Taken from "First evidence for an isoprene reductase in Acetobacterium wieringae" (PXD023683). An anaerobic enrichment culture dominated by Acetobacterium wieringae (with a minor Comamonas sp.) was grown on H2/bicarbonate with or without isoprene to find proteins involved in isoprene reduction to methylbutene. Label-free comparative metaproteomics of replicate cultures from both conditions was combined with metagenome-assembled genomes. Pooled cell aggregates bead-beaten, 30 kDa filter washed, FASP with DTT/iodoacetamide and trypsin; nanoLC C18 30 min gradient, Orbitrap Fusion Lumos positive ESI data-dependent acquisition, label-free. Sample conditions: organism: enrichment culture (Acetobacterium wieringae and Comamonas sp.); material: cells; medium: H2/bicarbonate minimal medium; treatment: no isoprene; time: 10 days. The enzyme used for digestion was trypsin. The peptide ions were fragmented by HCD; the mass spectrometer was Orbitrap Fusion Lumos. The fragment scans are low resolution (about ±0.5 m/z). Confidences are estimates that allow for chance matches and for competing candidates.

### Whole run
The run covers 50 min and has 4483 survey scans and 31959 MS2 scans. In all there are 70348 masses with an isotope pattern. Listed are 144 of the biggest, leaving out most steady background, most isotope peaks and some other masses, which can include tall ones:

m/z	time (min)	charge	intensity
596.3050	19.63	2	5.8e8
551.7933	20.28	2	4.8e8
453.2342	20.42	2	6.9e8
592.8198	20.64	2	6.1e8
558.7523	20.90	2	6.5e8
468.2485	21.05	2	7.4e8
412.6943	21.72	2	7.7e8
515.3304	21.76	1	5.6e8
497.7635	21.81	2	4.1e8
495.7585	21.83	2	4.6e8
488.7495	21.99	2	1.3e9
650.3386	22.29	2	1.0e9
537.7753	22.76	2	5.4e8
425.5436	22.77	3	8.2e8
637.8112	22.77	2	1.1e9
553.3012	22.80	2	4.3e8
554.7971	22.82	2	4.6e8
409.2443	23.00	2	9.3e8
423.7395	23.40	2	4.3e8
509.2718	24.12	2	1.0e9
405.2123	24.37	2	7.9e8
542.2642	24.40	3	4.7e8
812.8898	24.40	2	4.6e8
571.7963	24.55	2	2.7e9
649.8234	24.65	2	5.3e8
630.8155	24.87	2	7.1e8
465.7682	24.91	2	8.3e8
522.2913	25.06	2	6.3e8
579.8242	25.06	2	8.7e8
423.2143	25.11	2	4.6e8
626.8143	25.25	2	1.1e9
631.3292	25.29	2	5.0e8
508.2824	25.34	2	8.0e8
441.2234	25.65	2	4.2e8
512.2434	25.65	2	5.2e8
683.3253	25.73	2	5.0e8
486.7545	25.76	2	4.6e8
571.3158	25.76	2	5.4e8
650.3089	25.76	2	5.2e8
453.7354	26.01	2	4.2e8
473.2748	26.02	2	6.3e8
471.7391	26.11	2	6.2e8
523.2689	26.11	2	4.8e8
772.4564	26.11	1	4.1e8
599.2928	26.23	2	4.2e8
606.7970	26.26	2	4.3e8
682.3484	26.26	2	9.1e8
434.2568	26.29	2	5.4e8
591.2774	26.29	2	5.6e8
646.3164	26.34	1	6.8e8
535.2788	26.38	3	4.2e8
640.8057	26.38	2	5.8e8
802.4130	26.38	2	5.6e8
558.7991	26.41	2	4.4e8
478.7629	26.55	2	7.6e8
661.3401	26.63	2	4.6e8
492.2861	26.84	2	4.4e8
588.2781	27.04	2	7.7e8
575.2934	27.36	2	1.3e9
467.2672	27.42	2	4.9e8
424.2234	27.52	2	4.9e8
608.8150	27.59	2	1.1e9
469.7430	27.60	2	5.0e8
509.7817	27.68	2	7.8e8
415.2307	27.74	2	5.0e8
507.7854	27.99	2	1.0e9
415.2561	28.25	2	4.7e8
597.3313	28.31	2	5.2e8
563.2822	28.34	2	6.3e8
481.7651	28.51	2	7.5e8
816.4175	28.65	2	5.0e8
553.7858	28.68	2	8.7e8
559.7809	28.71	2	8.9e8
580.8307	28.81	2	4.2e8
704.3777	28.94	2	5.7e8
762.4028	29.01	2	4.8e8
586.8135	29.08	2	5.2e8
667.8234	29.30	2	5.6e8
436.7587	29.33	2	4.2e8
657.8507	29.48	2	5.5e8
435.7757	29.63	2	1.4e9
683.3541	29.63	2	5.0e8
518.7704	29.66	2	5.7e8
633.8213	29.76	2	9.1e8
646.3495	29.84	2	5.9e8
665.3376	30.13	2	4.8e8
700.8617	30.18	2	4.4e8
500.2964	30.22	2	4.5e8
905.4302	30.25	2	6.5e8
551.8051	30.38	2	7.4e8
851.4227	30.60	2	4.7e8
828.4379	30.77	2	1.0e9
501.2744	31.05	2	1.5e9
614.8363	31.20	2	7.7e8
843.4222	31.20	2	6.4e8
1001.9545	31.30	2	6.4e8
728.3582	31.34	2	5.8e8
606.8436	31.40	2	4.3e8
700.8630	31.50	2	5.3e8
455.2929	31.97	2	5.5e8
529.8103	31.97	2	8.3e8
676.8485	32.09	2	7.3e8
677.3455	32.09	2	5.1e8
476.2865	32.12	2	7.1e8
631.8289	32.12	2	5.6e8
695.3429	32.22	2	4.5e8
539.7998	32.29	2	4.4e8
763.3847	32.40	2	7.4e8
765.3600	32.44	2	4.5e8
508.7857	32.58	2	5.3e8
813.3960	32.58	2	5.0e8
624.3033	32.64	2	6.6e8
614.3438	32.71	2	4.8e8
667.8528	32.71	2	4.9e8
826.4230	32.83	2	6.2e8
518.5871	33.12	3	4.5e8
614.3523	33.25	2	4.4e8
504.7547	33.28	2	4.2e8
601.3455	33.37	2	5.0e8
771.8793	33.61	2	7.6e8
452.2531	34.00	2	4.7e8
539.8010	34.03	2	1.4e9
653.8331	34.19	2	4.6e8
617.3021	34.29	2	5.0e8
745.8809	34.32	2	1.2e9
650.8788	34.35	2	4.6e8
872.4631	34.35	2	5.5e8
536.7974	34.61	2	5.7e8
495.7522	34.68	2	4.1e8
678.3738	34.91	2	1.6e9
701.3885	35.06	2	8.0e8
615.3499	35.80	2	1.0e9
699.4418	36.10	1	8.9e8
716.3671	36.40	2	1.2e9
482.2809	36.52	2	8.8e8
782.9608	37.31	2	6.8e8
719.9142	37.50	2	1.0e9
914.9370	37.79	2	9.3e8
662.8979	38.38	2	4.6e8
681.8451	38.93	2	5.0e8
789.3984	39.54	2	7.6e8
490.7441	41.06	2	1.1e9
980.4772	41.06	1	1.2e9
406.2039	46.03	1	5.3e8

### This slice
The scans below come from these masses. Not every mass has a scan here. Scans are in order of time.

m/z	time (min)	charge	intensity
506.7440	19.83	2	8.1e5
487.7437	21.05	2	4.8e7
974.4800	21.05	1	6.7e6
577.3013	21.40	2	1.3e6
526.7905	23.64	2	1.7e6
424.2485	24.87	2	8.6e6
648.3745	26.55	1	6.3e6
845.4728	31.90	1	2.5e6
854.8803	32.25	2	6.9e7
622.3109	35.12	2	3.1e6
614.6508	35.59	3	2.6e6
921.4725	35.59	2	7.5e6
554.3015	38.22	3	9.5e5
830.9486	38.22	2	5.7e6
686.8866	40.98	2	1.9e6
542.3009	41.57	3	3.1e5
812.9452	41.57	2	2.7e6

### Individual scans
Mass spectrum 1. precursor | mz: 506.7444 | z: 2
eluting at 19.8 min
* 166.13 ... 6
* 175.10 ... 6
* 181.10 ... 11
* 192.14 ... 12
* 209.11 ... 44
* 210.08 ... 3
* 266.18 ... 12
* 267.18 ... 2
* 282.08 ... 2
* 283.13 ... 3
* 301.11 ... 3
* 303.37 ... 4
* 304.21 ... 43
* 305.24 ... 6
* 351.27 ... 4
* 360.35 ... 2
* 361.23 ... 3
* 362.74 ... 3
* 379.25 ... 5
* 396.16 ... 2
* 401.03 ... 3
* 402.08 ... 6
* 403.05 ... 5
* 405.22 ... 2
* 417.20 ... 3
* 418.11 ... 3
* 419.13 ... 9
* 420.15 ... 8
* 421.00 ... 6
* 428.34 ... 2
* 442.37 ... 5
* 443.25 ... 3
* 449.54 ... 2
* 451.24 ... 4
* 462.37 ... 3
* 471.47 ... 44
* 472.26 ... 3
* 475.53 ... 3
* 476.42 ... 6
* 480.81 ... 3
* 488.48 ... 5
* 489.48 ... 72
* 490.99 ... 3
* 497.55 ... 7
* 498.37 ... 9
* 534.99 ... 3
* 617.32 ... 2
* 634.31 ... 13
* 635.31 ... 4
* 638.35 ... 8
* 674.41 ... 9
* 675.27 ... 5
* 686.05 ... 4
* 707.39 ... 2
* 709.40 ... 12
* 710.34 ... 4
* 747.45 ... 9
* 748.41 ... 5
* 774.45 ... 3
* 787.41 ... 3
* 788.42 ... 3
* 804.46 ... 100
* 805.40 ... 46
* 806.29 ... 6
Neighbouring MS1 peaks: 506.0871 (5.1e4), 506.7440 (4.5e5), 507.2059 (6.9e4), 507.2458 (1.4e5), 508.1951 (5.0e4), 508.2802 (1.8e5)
Fragment matches:
ion	m/z
y7	804.46
y7 13C	805.40
y8++	471.47
b2	209.11
y2	304.21
y5	634.31
b7	709.40
b2-NH3	192.14
b3	266.18
a2	181.10
y6	747.45
y3	419.13
y1	175.10
b4	379.25
y6 13C	748.41
y5 13C	635.31
b7 13C	710.34
a4	351.27
b4-H2O	361.23
y7-NH3	787.41
y5-NH3	617.32
Ranking:
#1 AHGLQSDER [very strong, 99%]

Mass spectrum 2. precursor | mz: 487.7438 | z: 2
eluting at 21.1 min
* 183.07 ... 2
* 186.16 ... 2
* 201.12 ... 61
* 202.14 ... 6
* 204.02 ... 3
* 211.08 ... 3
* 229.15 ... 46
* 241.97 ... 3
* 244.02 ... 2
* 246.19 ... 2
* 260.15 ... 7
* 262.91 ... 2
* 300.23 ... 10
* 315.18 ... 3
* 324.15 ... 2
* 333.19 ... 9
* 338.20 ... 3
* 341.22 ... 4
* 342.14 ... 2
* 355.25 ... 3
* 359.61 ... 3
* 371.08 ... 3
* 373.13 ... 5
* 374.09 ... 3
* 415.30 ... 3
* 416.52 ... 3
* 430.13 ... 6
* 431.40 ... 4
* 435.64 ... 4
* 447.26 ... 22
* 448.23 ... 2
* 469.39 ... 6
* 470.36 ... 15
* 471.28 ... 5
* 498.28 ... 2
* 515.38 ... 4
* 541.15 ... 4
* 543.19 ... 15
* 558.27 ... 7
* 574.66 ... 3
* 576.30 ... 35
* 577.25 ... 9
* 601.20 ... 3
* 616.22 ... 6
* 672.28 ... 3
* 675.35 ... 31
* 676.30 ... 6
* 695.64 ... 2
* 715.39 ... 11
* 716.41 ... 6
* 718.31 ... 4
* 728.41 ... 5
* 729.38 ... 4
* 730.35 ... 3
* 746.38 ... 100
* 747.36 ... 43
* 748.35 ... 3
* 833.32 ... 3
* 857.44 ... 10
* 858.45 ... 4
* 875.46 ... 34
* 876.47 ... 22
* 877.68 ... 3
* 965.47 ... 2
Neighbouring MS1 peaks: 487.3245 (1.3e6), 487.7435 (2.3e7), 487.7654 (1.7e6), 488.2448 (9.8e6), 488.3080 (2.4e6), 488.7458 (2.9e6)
Fragment matches:
ion	m/z
y7	746.38
a2	201.12
b2	229.15
y7 13C	747.36
y5	576.30
y8	875.46
y6	675.35
y8 13C	876.47
y4	447.26
b3	300.23
y8-H2O	857.44
y5 13C	577.25
y3	333.19
y5-H2O	558.27
y6 13C	676.30
y7-H2O	728.41
y3-H2O	315.18
b2-H2O	211.08
y6++	338.20
y4 13C	448.23
y2-H2O	186.16
Ranking:
#1 VEAVENEGK [very strong, 99%]

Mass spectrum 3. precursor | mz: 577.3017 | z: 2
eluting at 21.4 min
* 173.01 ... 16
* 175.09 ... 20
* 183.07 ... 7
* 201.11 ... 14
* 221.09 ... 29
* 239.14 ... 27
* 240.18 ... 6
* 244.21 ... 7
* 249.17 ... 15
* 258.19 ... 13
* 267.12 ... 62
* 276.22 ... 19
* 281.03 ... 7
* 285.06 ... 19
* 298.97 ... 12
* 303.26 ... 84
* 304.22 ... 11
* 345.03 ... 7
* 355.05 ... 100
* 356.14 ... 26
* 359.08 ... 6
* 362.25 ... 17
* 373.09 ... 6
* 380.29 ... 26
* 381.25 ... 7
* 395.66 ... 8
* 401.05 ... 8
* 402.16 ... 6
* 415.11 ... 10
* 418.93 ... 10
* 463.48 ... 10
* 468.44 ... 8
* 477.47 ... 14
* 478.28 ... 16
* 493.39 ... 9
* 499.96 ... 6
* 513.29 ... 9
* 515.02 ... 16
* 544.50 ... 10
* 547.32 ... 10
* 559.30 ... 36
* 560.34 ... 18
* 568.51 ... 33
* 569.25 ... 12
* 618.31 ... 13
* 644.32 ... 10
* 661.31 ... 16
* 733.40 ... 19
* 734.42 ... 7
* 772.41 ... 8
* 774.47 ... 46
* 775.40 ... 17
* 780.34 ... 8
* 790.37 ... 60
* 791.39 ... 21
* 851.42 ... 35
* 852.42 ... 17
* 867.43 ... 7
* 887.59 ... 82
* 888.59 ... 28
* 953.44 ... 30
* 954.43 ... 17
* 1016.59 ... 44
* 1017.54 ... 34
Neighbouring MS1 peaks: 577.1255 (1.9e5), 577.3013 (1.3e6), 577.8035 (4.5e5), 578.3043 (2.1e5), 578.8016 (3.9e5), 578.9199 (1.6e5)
Fragment matches:
ion	m/z
y2	303.26
y7	887.59
b2	267.12
y6	774.47
y8	1016.59
b7	851.42
y8 13C	1017.54
parent-H2O++	568.51
y7 13C	888.59
a2	239.14
b3	380.29
y1	175.09
b3-H2O	362.25
b7 13C	852.42
y6 13C	775.40
y5	661.31
b2-H2O	249.17
y5-NH3	644.32
y4	547.32
b4	493.39
b3 13C	381.25
y8-H2O++	499.96
Ranking:
#1 HEILNEDKR [very strong, 99%]

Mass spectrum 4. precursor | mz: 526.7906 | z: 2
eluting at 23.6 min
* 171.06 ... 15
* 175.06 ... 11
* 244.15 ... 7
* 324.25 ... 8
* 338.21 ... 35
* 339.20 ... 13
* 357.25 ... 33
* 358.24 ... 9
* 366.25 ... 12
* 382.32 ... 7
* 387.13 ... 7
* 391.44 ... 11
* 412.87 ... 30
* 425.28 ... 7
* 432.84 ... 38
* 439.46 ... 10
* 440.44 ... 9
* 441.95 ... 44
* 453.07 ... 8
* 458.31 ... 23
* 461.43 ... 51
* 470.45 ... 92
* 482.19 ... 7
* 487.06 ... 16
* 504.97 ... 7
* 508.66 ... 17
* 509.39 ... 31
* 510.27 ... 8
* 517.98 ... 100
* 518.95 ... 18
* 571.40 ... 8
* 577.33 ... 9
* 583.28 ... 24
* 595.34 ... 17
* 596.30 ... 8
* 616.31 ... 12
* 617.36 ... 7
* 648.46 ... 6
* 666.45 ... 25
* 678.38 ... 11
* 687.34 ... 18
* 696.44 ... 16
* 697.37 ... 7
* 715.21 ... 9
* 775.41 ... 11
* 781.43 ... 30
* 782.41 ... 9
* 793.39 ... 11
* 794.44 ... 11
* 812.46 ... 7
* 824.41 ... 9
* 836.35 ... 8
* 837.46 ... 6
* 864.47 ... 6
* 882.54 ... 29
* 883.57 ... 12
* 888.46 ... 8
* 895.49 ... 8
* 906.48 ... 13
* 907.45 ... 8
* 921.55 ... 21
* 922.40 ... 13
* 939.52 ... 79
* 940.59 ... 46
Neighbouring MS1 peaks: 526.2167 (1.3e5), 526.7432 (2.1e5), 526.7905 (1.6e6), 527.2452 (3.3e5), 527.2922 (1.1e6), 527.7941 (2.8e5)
Fragment matches:
ion	m/z
parent-H2O++	517.98
y9++	470.45
y9	939.52
y9 13C	940.59
y8++	441.95
y3	357.25
y7	781.43
y8	882.54
y6	666.45
y4	458.31
y5 or b6	595.34
b7	696.44
b2	171.06
b9	906.48
y8 13C	883.57
y7++	391.44
b8	793.39
b8-H2O	775.41
b7-H2O	678.38
y7 13C	782.41
y3 13C	358.24
b6-H2O or y5-H2O	577.33
b9 13C	907.45
b9-H2O	888.46
a3	244.15
b7 13C	697.37
b4	387.13
y7-H2O++	382.32
y6-H2O	648.46
y8-H2O	864.47
Ranking:
#1 IGTDAHTPIK [very strong, 99%]

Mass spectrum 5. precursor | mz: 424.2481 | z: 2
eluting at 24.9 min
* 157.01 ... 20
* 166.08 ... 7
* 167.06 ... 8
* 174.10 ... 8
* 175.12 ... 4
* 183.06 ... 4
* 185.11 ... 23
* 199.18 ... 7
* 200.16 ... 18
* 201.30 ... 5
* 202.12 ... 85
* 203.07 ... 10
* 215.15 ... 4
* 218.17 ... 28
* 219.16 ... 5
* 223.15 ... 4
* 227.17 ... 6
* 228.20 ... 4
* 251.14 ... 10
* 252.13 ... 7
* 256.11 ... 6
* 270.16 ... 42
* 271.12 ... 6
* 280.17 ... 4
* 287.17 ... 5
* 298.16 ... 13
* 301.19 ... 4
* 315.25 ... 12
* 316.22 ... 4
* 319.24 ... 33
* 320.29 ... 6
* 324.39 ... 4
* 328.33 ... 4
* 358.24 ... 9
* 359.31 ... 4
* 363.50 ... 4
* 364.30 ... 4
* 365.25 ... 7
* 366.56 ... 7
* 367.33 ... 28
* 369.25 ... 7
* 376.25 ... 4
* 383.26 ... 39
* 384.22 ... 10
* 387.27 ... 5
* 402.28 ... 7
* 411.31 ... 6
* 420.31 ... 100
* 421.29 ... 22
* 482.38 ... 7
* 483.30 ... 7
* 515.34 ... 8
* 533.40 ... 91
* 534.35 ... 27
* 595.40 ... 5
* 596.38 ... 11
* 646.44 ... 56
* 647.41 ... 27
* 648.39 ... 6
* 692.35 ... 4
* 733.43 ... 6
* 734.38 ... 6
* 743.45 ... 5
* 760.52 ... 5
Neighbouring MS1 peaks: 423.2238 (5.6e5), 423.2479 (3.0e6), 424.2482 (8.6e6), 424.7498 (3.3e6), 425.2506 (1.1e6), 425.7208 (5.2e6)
Fragment matches:
ion	m/z
y4	420.31
y5	533.40
b2	202.12
y6	646.44
y3	319.24
y2	218.17
y5 13C	534.35
y6 13C	647.41
b2-NH3	185.11
y4 13C	421.29
y2-H2O	200.16
b3-NH3	298.16
b3	315.25
y5-H2O	515.34
a2	174.10
y4-H2O	402.28
b4-NH3	411.31
y7-NH3	743.45
a3	287.17
y7	760.52
y3-H2O	301.19
Ranking:
#1 SNIITTAK [very strong, 99%]

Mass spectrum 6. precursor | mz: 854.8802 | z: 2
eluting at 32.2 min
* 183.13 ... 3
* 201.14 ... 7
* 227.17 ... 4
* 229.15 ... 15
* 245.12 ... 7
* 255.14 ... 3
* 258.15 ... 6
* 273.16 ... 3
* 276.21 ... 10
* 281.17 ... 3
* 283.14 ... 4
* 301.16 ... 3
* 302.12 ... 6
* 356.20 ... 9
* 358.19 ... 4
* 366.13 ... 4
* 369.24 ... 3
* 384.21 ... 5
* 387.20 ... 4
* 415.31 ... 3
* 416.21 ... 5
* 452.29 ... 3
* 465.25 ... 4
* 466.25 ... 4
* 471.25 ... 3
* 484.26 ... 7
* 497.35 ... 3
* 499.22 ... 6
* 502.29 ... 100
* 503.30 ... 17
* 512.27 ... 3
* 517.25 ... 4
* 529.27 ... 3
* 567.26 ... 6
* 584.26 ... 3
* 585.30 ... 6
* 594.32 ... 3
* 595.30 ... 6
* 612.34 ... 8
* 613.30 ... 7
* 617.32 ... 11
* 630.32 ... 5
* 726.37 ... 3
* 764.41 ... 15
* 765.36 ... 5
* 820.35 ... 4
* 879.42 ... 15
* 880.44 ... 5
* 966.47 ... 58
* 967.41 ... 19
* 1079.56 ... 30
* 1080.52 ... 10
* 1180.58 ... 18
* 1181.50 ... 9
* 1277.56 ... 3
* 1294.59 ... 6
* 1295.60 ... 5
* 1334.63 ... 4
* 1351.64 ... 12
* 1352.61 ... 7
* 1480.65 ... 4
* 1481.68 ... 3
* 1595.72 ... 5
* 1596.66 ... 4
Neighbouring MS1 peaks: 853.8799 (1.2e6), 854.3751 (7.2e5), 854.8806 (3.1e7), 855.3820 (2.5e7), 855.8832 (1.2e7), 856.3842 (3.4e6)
Fragment matches:
ion	m/z
y4	502.29
y8	966.47
y9	1079.56
y8 13C	967.41
y10	1180.58
y4 13C	503.30
y7	879.42
y6	764.41
b2	229.15
y12	1351.64
y5	617.32
y2	276.21
y9 13C	1080.52
y10 13C	1181.50
b6-H2O	612.34
a2	201.14
y4-H2O	484.26
y12 13C	1352.61
y11	1294.59
y2-H2O	258.15
b6	630.32
y7 13C	880.44
y6 13C	765.36
y14	1595.72
y11 13C	1295.60
b3	358.19
y14 13C	1596.66
y13	1480.65
y12-NH3	1334.63
y13 13C	1481.68
b7-NH3	726.37
b5-NH3	512.27
b4	415.31
b5	529.27
y11-NH3	1277.56
Ranking:
#1 IDEGNTLSDFDPEEK [very strong, 99%]

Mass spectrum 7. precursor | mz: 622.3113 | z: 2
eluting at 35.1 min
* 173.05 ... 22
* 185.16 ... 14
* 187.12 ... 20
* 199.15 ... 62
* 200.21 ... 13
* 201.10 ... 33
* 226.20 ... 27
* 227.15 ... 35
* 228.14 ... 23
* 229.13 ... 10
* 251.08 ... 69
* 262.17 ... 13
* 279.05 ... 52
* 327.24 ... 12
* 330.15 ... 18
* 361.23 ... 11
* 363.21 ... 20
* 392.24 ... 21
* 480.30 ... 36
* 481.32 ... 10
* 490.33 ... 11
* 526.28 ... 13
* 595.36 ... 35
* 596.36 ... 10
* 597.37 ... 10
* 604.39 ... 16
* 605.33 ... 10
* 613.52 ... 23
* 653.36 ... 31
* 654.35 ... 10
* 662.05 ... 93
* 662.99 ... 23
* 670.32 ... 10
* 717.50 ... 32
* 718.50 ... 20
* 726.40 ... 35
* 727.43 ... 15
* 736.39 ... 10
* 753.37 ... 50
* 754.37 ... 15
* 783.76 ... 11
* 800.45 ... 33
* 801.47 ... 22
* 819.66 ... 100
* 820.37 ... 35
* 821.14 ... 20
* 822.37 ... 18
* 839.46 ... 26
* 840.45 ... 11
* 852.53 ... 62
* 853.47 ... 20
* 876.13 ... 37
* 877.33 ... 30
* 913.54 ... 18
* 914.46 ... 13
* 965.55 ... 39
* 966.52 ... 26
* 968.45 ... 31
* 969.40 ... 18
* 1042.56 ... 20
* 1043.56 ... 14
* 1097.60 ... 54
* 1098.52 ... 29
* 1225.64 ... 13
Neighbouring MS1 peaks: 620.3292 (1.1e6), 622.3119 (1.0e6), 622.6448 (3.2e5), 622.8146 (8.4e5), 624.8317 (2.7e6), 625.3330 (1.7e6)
Fragment matches:
ion	m/z
a2	251.08
y7	852.53
b9	1097.60
b2	279.05
y6	753.37
y8	965.55
b9 13C	1098.52
y8 13C	966.52
parent-H2O++	613.52
b3	392.24
y3	363.21
y7 13C	853.47
y6 13C	754.37
y2	262.17
y4	526.28
y6-NH3	736.39
Ranking:
#1 DYLVNLYTDK [very strong, 99%]

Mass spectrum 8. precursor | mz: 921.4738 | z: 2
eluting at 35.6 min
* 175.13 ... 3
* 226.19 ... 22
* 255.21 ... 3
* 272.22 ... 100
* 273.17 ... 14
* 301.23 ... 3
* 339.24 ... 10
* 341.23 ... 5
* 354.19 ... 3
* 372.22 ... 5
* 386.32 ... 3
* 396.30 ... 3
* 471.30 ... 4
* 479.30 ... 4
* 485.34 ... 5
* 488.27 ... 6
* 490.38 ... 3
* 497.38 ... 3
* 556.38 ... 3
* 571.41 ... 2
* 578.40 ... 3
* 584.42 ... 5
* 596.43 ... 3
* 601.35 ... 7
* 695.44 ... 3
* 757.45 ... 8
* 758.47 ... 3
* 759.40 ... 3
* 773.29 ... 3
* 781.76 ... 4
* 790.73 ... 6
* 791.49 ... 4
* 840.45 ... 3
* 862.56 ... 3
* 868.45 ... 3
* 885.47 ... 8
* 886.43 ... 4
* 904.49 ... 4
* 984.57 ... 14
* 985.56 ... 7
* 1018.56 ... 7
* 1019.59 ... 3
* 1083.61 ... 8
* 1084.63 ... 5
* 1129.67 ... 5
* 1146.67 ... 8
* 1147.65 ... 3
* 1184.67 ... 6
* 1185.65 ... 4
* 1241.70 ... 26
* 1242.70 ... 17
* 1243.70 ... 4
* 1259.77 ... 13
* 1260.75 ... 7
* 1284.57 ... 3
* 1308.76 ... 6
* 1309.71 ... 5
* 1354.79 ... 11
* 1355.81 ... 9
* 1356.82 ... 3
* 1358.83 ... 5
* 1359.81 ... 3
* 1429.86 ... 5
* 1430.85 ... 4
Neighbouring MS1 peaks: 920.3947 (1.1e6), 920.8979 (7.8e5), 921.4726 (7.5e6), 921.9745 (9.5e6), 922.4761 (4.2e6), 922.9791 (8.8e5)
Fragment matches:
ion	m/z
y2	272.22
y12	1241.70
y12 13C	1242.70
y9	984.57
y13	1354.79
y13 13C	1355.81
y7	757.45
y8	885.47
y10	1083.61
y9 13C	985.56
b5	601.35
y11	1184.67
b4	488.27
y10 13C	1084.63
b4-NH3	471.30
y8 13C	886.43
y11 13C	1185.65
b8-H2O	840.45
y8-NH3	868.45
y1	175.13
y7 13C	758.47
b7	759.40
y2-NH3	255.21
y5	571.41
Ranking:
#1 FDPQLGTVVQGEIADPR [very strong, 99%]

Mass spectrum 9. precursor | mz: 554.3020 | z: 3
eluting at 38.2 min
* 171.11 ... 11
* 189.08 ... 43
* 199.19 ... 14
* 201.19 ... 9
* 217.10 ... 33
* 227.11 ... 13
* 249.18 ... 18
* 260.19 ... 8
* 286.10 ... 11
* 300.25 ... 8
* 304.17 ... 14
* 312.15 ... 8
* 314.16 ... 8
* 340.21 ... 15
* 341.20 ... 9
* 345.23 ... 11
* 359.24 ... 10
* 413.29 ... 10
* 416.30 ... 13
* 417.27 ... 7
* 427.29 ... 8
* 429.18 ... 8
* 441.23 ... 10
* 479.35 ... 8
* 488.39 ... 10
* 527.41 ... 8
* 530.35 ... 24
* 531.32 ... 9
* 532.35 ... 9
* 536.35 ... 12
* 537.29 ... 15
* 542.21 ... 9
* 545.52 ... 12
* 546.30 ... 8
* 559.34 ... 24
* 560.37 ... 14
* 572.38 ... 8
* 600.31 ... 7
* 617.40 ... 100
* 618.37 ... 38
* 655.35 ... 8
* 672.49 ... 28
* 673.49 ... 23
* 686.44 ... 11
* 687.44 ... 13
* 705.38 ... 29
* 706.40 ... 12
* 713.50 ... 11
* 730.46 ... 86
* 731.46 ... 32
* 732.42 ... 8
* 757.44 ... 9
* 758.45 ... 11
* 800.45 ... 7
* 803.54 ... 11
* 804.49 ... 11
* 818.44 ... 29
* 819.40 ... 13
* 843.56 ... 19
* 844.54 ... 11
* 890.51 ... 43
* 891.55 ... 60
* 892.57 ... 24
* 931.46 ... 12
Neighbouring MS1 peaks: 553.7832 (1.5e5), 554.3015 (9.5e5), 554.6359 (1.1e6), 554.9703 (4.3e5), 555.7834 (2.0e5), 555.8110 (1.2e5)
Fragment matches:
ion	m/z
y6	617.40
y7	730.46
y6 13C	618.37
y7 13C	731.46
b6	705.38
b7	818.44
y5	530.35
y8	843.56
a2	249.18
b7 13C	819.40
y4	416.30
b13++ or b6-H2O	687.44
b6 13C	706.40
b8	931.46
y8 13C	844.54
y3	345.23
y5 13C	531.32
b7-H2O	800.45
y6-NH3	600.31
Ranking:
#1 YIDSPELIISNAGLR [very strong, 99%]

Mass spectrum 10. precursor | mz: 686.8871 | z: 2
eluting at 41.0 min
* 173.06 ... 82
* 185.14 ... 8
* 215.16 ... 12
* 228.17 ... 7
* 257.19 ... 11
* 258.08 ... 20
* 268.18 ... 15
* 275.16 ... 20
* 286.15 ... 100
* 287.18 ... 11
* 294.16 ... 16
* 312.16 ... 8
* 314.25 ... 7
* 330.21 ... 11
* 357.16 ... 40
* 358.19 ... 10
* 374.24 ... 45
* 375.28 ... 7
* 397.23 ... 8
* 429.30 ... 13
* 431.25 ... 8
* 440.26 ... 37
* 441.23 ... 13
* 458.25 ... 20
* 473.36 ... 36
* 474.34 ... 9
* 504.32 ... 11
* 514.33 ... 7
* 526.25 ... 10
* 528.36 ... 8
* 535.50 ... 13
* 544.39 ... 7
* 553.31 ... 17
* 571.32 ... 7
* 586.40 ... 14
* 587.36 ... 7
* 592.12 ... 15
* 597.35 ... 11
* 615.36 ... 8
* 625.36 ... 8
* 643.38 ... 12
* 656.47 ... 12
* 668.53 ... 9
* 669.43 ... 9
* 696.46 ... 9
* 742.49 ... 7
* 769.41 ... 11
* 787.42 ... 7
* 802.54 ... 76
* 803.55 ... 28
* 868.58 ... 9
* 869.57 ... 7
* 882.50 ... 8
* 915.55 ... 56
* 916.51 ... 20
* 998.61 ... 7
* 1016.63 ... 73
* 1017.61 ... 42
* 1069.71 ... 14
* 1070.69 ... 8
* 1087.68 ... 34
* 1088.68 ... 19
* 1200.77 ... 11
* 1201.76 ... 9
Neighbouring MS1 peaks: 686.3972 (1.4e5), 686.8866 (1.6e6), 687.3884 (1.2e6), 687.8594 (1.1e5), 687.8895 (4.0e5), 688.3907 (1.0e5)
Fragment matches:
ion	m/z
b2	286.15
b1	173.06
y7	802.54
y9	1016.63
y8	915.55
y3	374.24
y9 13C	1017.61
b3	357.16
b4-H2O	440.26
y4	473.36
y10	1087.68
y7 13C	803.55
a2 or y2-NH3	258.08
b4	458.25
y2	275.16
y8 13C	916.51
y10 13C	1088.68
b5-H2O	553.31
b2-H2O	268.18
y10-H2O	1069.71
y5	586.40
y10-H2O++	535.50
b4-H2O 13C	441.23
b7-H2O	769.41
y2-H2O	257.19
y11	1200.77
b3 13C	358.19
y4 13C	474.34
y6-H2O	669.43
y11 13C	1201.76
y10-H2O 13C	1070.69
b8-H2O	882.50
y3 13C	375.28
y10++	544.39
b5	571.32
b7	787.42
y5 13C	587.36
y9-H2O	998.61
Ranking:
#1 [Carbamyl]-ELATLDTIVVQK [strong, 90%]

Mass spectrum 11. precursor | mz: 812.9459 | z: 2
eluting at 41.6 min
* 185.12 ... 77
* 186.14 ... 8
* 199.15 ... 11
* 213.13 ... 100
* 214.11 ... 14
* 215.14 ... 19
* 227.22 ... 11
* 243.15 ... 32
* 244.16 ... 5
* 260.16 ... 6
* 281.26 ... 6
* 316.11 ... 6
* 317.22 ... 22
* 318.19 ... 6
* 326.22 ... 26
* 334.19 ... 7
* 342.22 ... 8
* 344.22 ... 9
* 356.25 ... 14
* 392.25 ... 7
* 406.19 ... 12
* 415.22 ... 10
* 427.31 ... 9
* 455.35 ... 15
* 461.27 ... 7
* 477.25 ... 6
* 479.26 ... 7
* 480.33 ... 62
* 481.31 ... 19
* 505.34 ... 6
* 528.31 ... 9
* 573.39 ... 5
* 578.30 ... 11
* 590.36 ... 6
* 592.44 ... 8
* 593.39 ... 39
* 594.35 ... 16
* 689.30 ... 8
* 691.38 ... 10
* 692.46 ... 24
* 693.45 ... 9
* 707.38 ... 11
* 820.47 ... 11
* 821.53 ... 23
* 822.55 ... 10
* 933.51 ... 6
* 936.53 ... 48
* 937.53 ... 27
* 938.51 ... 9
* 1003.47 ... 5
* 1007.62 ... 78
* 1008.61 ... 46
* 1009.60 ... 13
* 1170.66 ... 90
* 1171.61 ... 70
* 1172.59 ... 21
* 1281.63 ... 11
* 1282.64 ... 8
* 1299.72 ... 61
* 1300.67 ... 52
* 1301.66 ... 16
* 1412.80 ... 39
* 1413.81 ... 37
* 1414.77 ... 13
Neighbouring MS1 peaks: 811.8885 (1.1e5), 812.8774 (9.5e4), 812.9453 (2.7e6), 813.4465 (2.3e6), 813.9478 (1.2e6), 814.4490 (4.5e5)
Fragment matches:
ion	m/z
b2	213.13
y10	1170.66
y9	1007.62
a2	185.12
y10 13C	1171.61
y4	480.33
y11	1299.72
y11 13C	1300.67
y8	936.53
y9 13C	1008.61
y12	1412.80
y5	593.39
y12 13C	1413.81
y8 13C	937.53
b3	326.22
y6	692.46
y7	821.53
y3	317.22
y4 13C	481.31
y5 13C	594.35
b4	455.35
y11-H2O	1281.63
y7 13C	822.55
a4	427.31
y6 13C	693.45
b6	689.30
a5	590.36
y2	260.16
b8	933.51
Ranking:
#1 VLLEYADEVIYGLK [very strong, 99%]

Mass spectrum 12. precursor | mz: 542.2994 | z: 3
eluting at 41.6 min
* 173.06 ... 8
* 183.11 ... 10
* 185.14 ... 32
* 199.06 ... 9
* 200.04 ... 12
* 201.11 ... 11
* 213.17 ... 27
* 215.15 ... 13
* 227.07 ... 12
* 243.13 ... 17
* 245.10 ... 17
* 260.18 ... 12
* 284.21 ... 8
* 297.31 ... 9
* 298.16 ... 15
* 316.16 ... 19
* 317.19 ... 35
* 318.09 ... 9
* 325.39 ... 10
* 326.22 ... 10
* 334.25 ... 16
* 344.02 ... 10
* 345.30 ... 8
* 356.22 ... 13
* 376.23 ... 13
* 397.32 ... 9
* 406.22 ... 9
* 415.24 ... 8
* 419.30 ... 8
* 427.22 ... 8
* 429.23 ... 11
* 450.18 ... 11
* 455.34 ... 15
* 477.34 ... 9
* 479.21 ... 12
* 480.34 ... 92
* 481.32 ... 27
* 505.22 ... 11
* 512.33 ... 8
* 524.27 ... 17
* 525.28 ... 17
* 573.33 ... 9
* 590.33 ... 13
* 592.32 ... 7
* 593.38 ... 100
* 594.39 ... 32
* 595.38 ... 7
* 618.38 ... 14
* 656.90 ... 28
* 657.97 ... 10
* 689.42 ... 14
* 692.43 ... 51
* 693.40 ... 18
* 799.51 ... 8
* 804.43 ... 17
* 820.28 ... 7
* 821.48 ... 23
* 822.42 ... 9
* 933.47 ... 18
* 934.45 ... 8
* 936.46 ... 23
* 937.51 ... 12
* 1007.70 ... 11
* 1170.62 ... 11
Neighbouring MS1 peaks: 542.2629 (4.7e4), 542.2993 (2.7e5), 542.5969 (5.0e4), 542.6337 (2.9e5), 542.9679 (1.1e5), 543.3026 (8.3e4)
The same neutral mass as scan 11, at another charge and at about the same time. Shared peaks include scan 11's y2, y3, y4, y5, y6, y7, y8 and y10.
Fragment matches:
ion	m/z
y5	593.38
y4	480.34
y6	692.43
y3	317.19
a2	185.14
y5 13C	594.39
y4 13C	481.32
b2	213.17
y7	821.48
y8	936.46
y6 13C	693.40
b8	933.47
b7	804.43
a3	298.16
b4	455.34
b5	618.38
b6	689.42
a5	590.33
y8 13C	937.51
y2	260.18
y10	1170.62
y7 13C	822.42
b10++	573.33
y5++	297.31
b8 13C	934.45
Ranking:
#1 VLLEYADEVIYGLK [very strong, 99%]

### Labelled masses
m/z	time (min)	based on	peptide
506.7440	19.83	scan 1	AHGLQSDER
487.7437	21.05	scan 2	VEAVENEGK
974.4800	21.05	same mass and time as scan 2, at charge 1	VEAVENEGK
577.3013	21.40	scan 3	HEILNEDKR
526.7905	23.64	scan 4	IGTDAHTPIK
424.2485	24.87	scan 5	SNIITTAK
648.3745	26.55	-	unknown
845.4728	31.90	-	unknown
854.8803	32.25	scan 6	IDEGNTLSDFDPEEK
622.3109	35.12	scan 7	DYLVNLYTDK
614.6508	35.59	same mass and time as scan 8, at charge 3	FDPQLGTVVQGEIADPR
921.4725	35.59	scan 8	FDPQLGTVVQGEIADPR
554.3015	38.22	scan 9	YIDSPELIISNAGLR
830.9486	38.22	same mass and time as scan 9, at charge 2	YIDSPELIISNAGLR
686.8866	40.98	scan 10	[Carbamyl]-ELATLDTIVVQK
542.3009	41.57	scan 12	VLLEYADEVIYGLK
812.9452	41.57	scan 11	VLLEYADEVIYGLK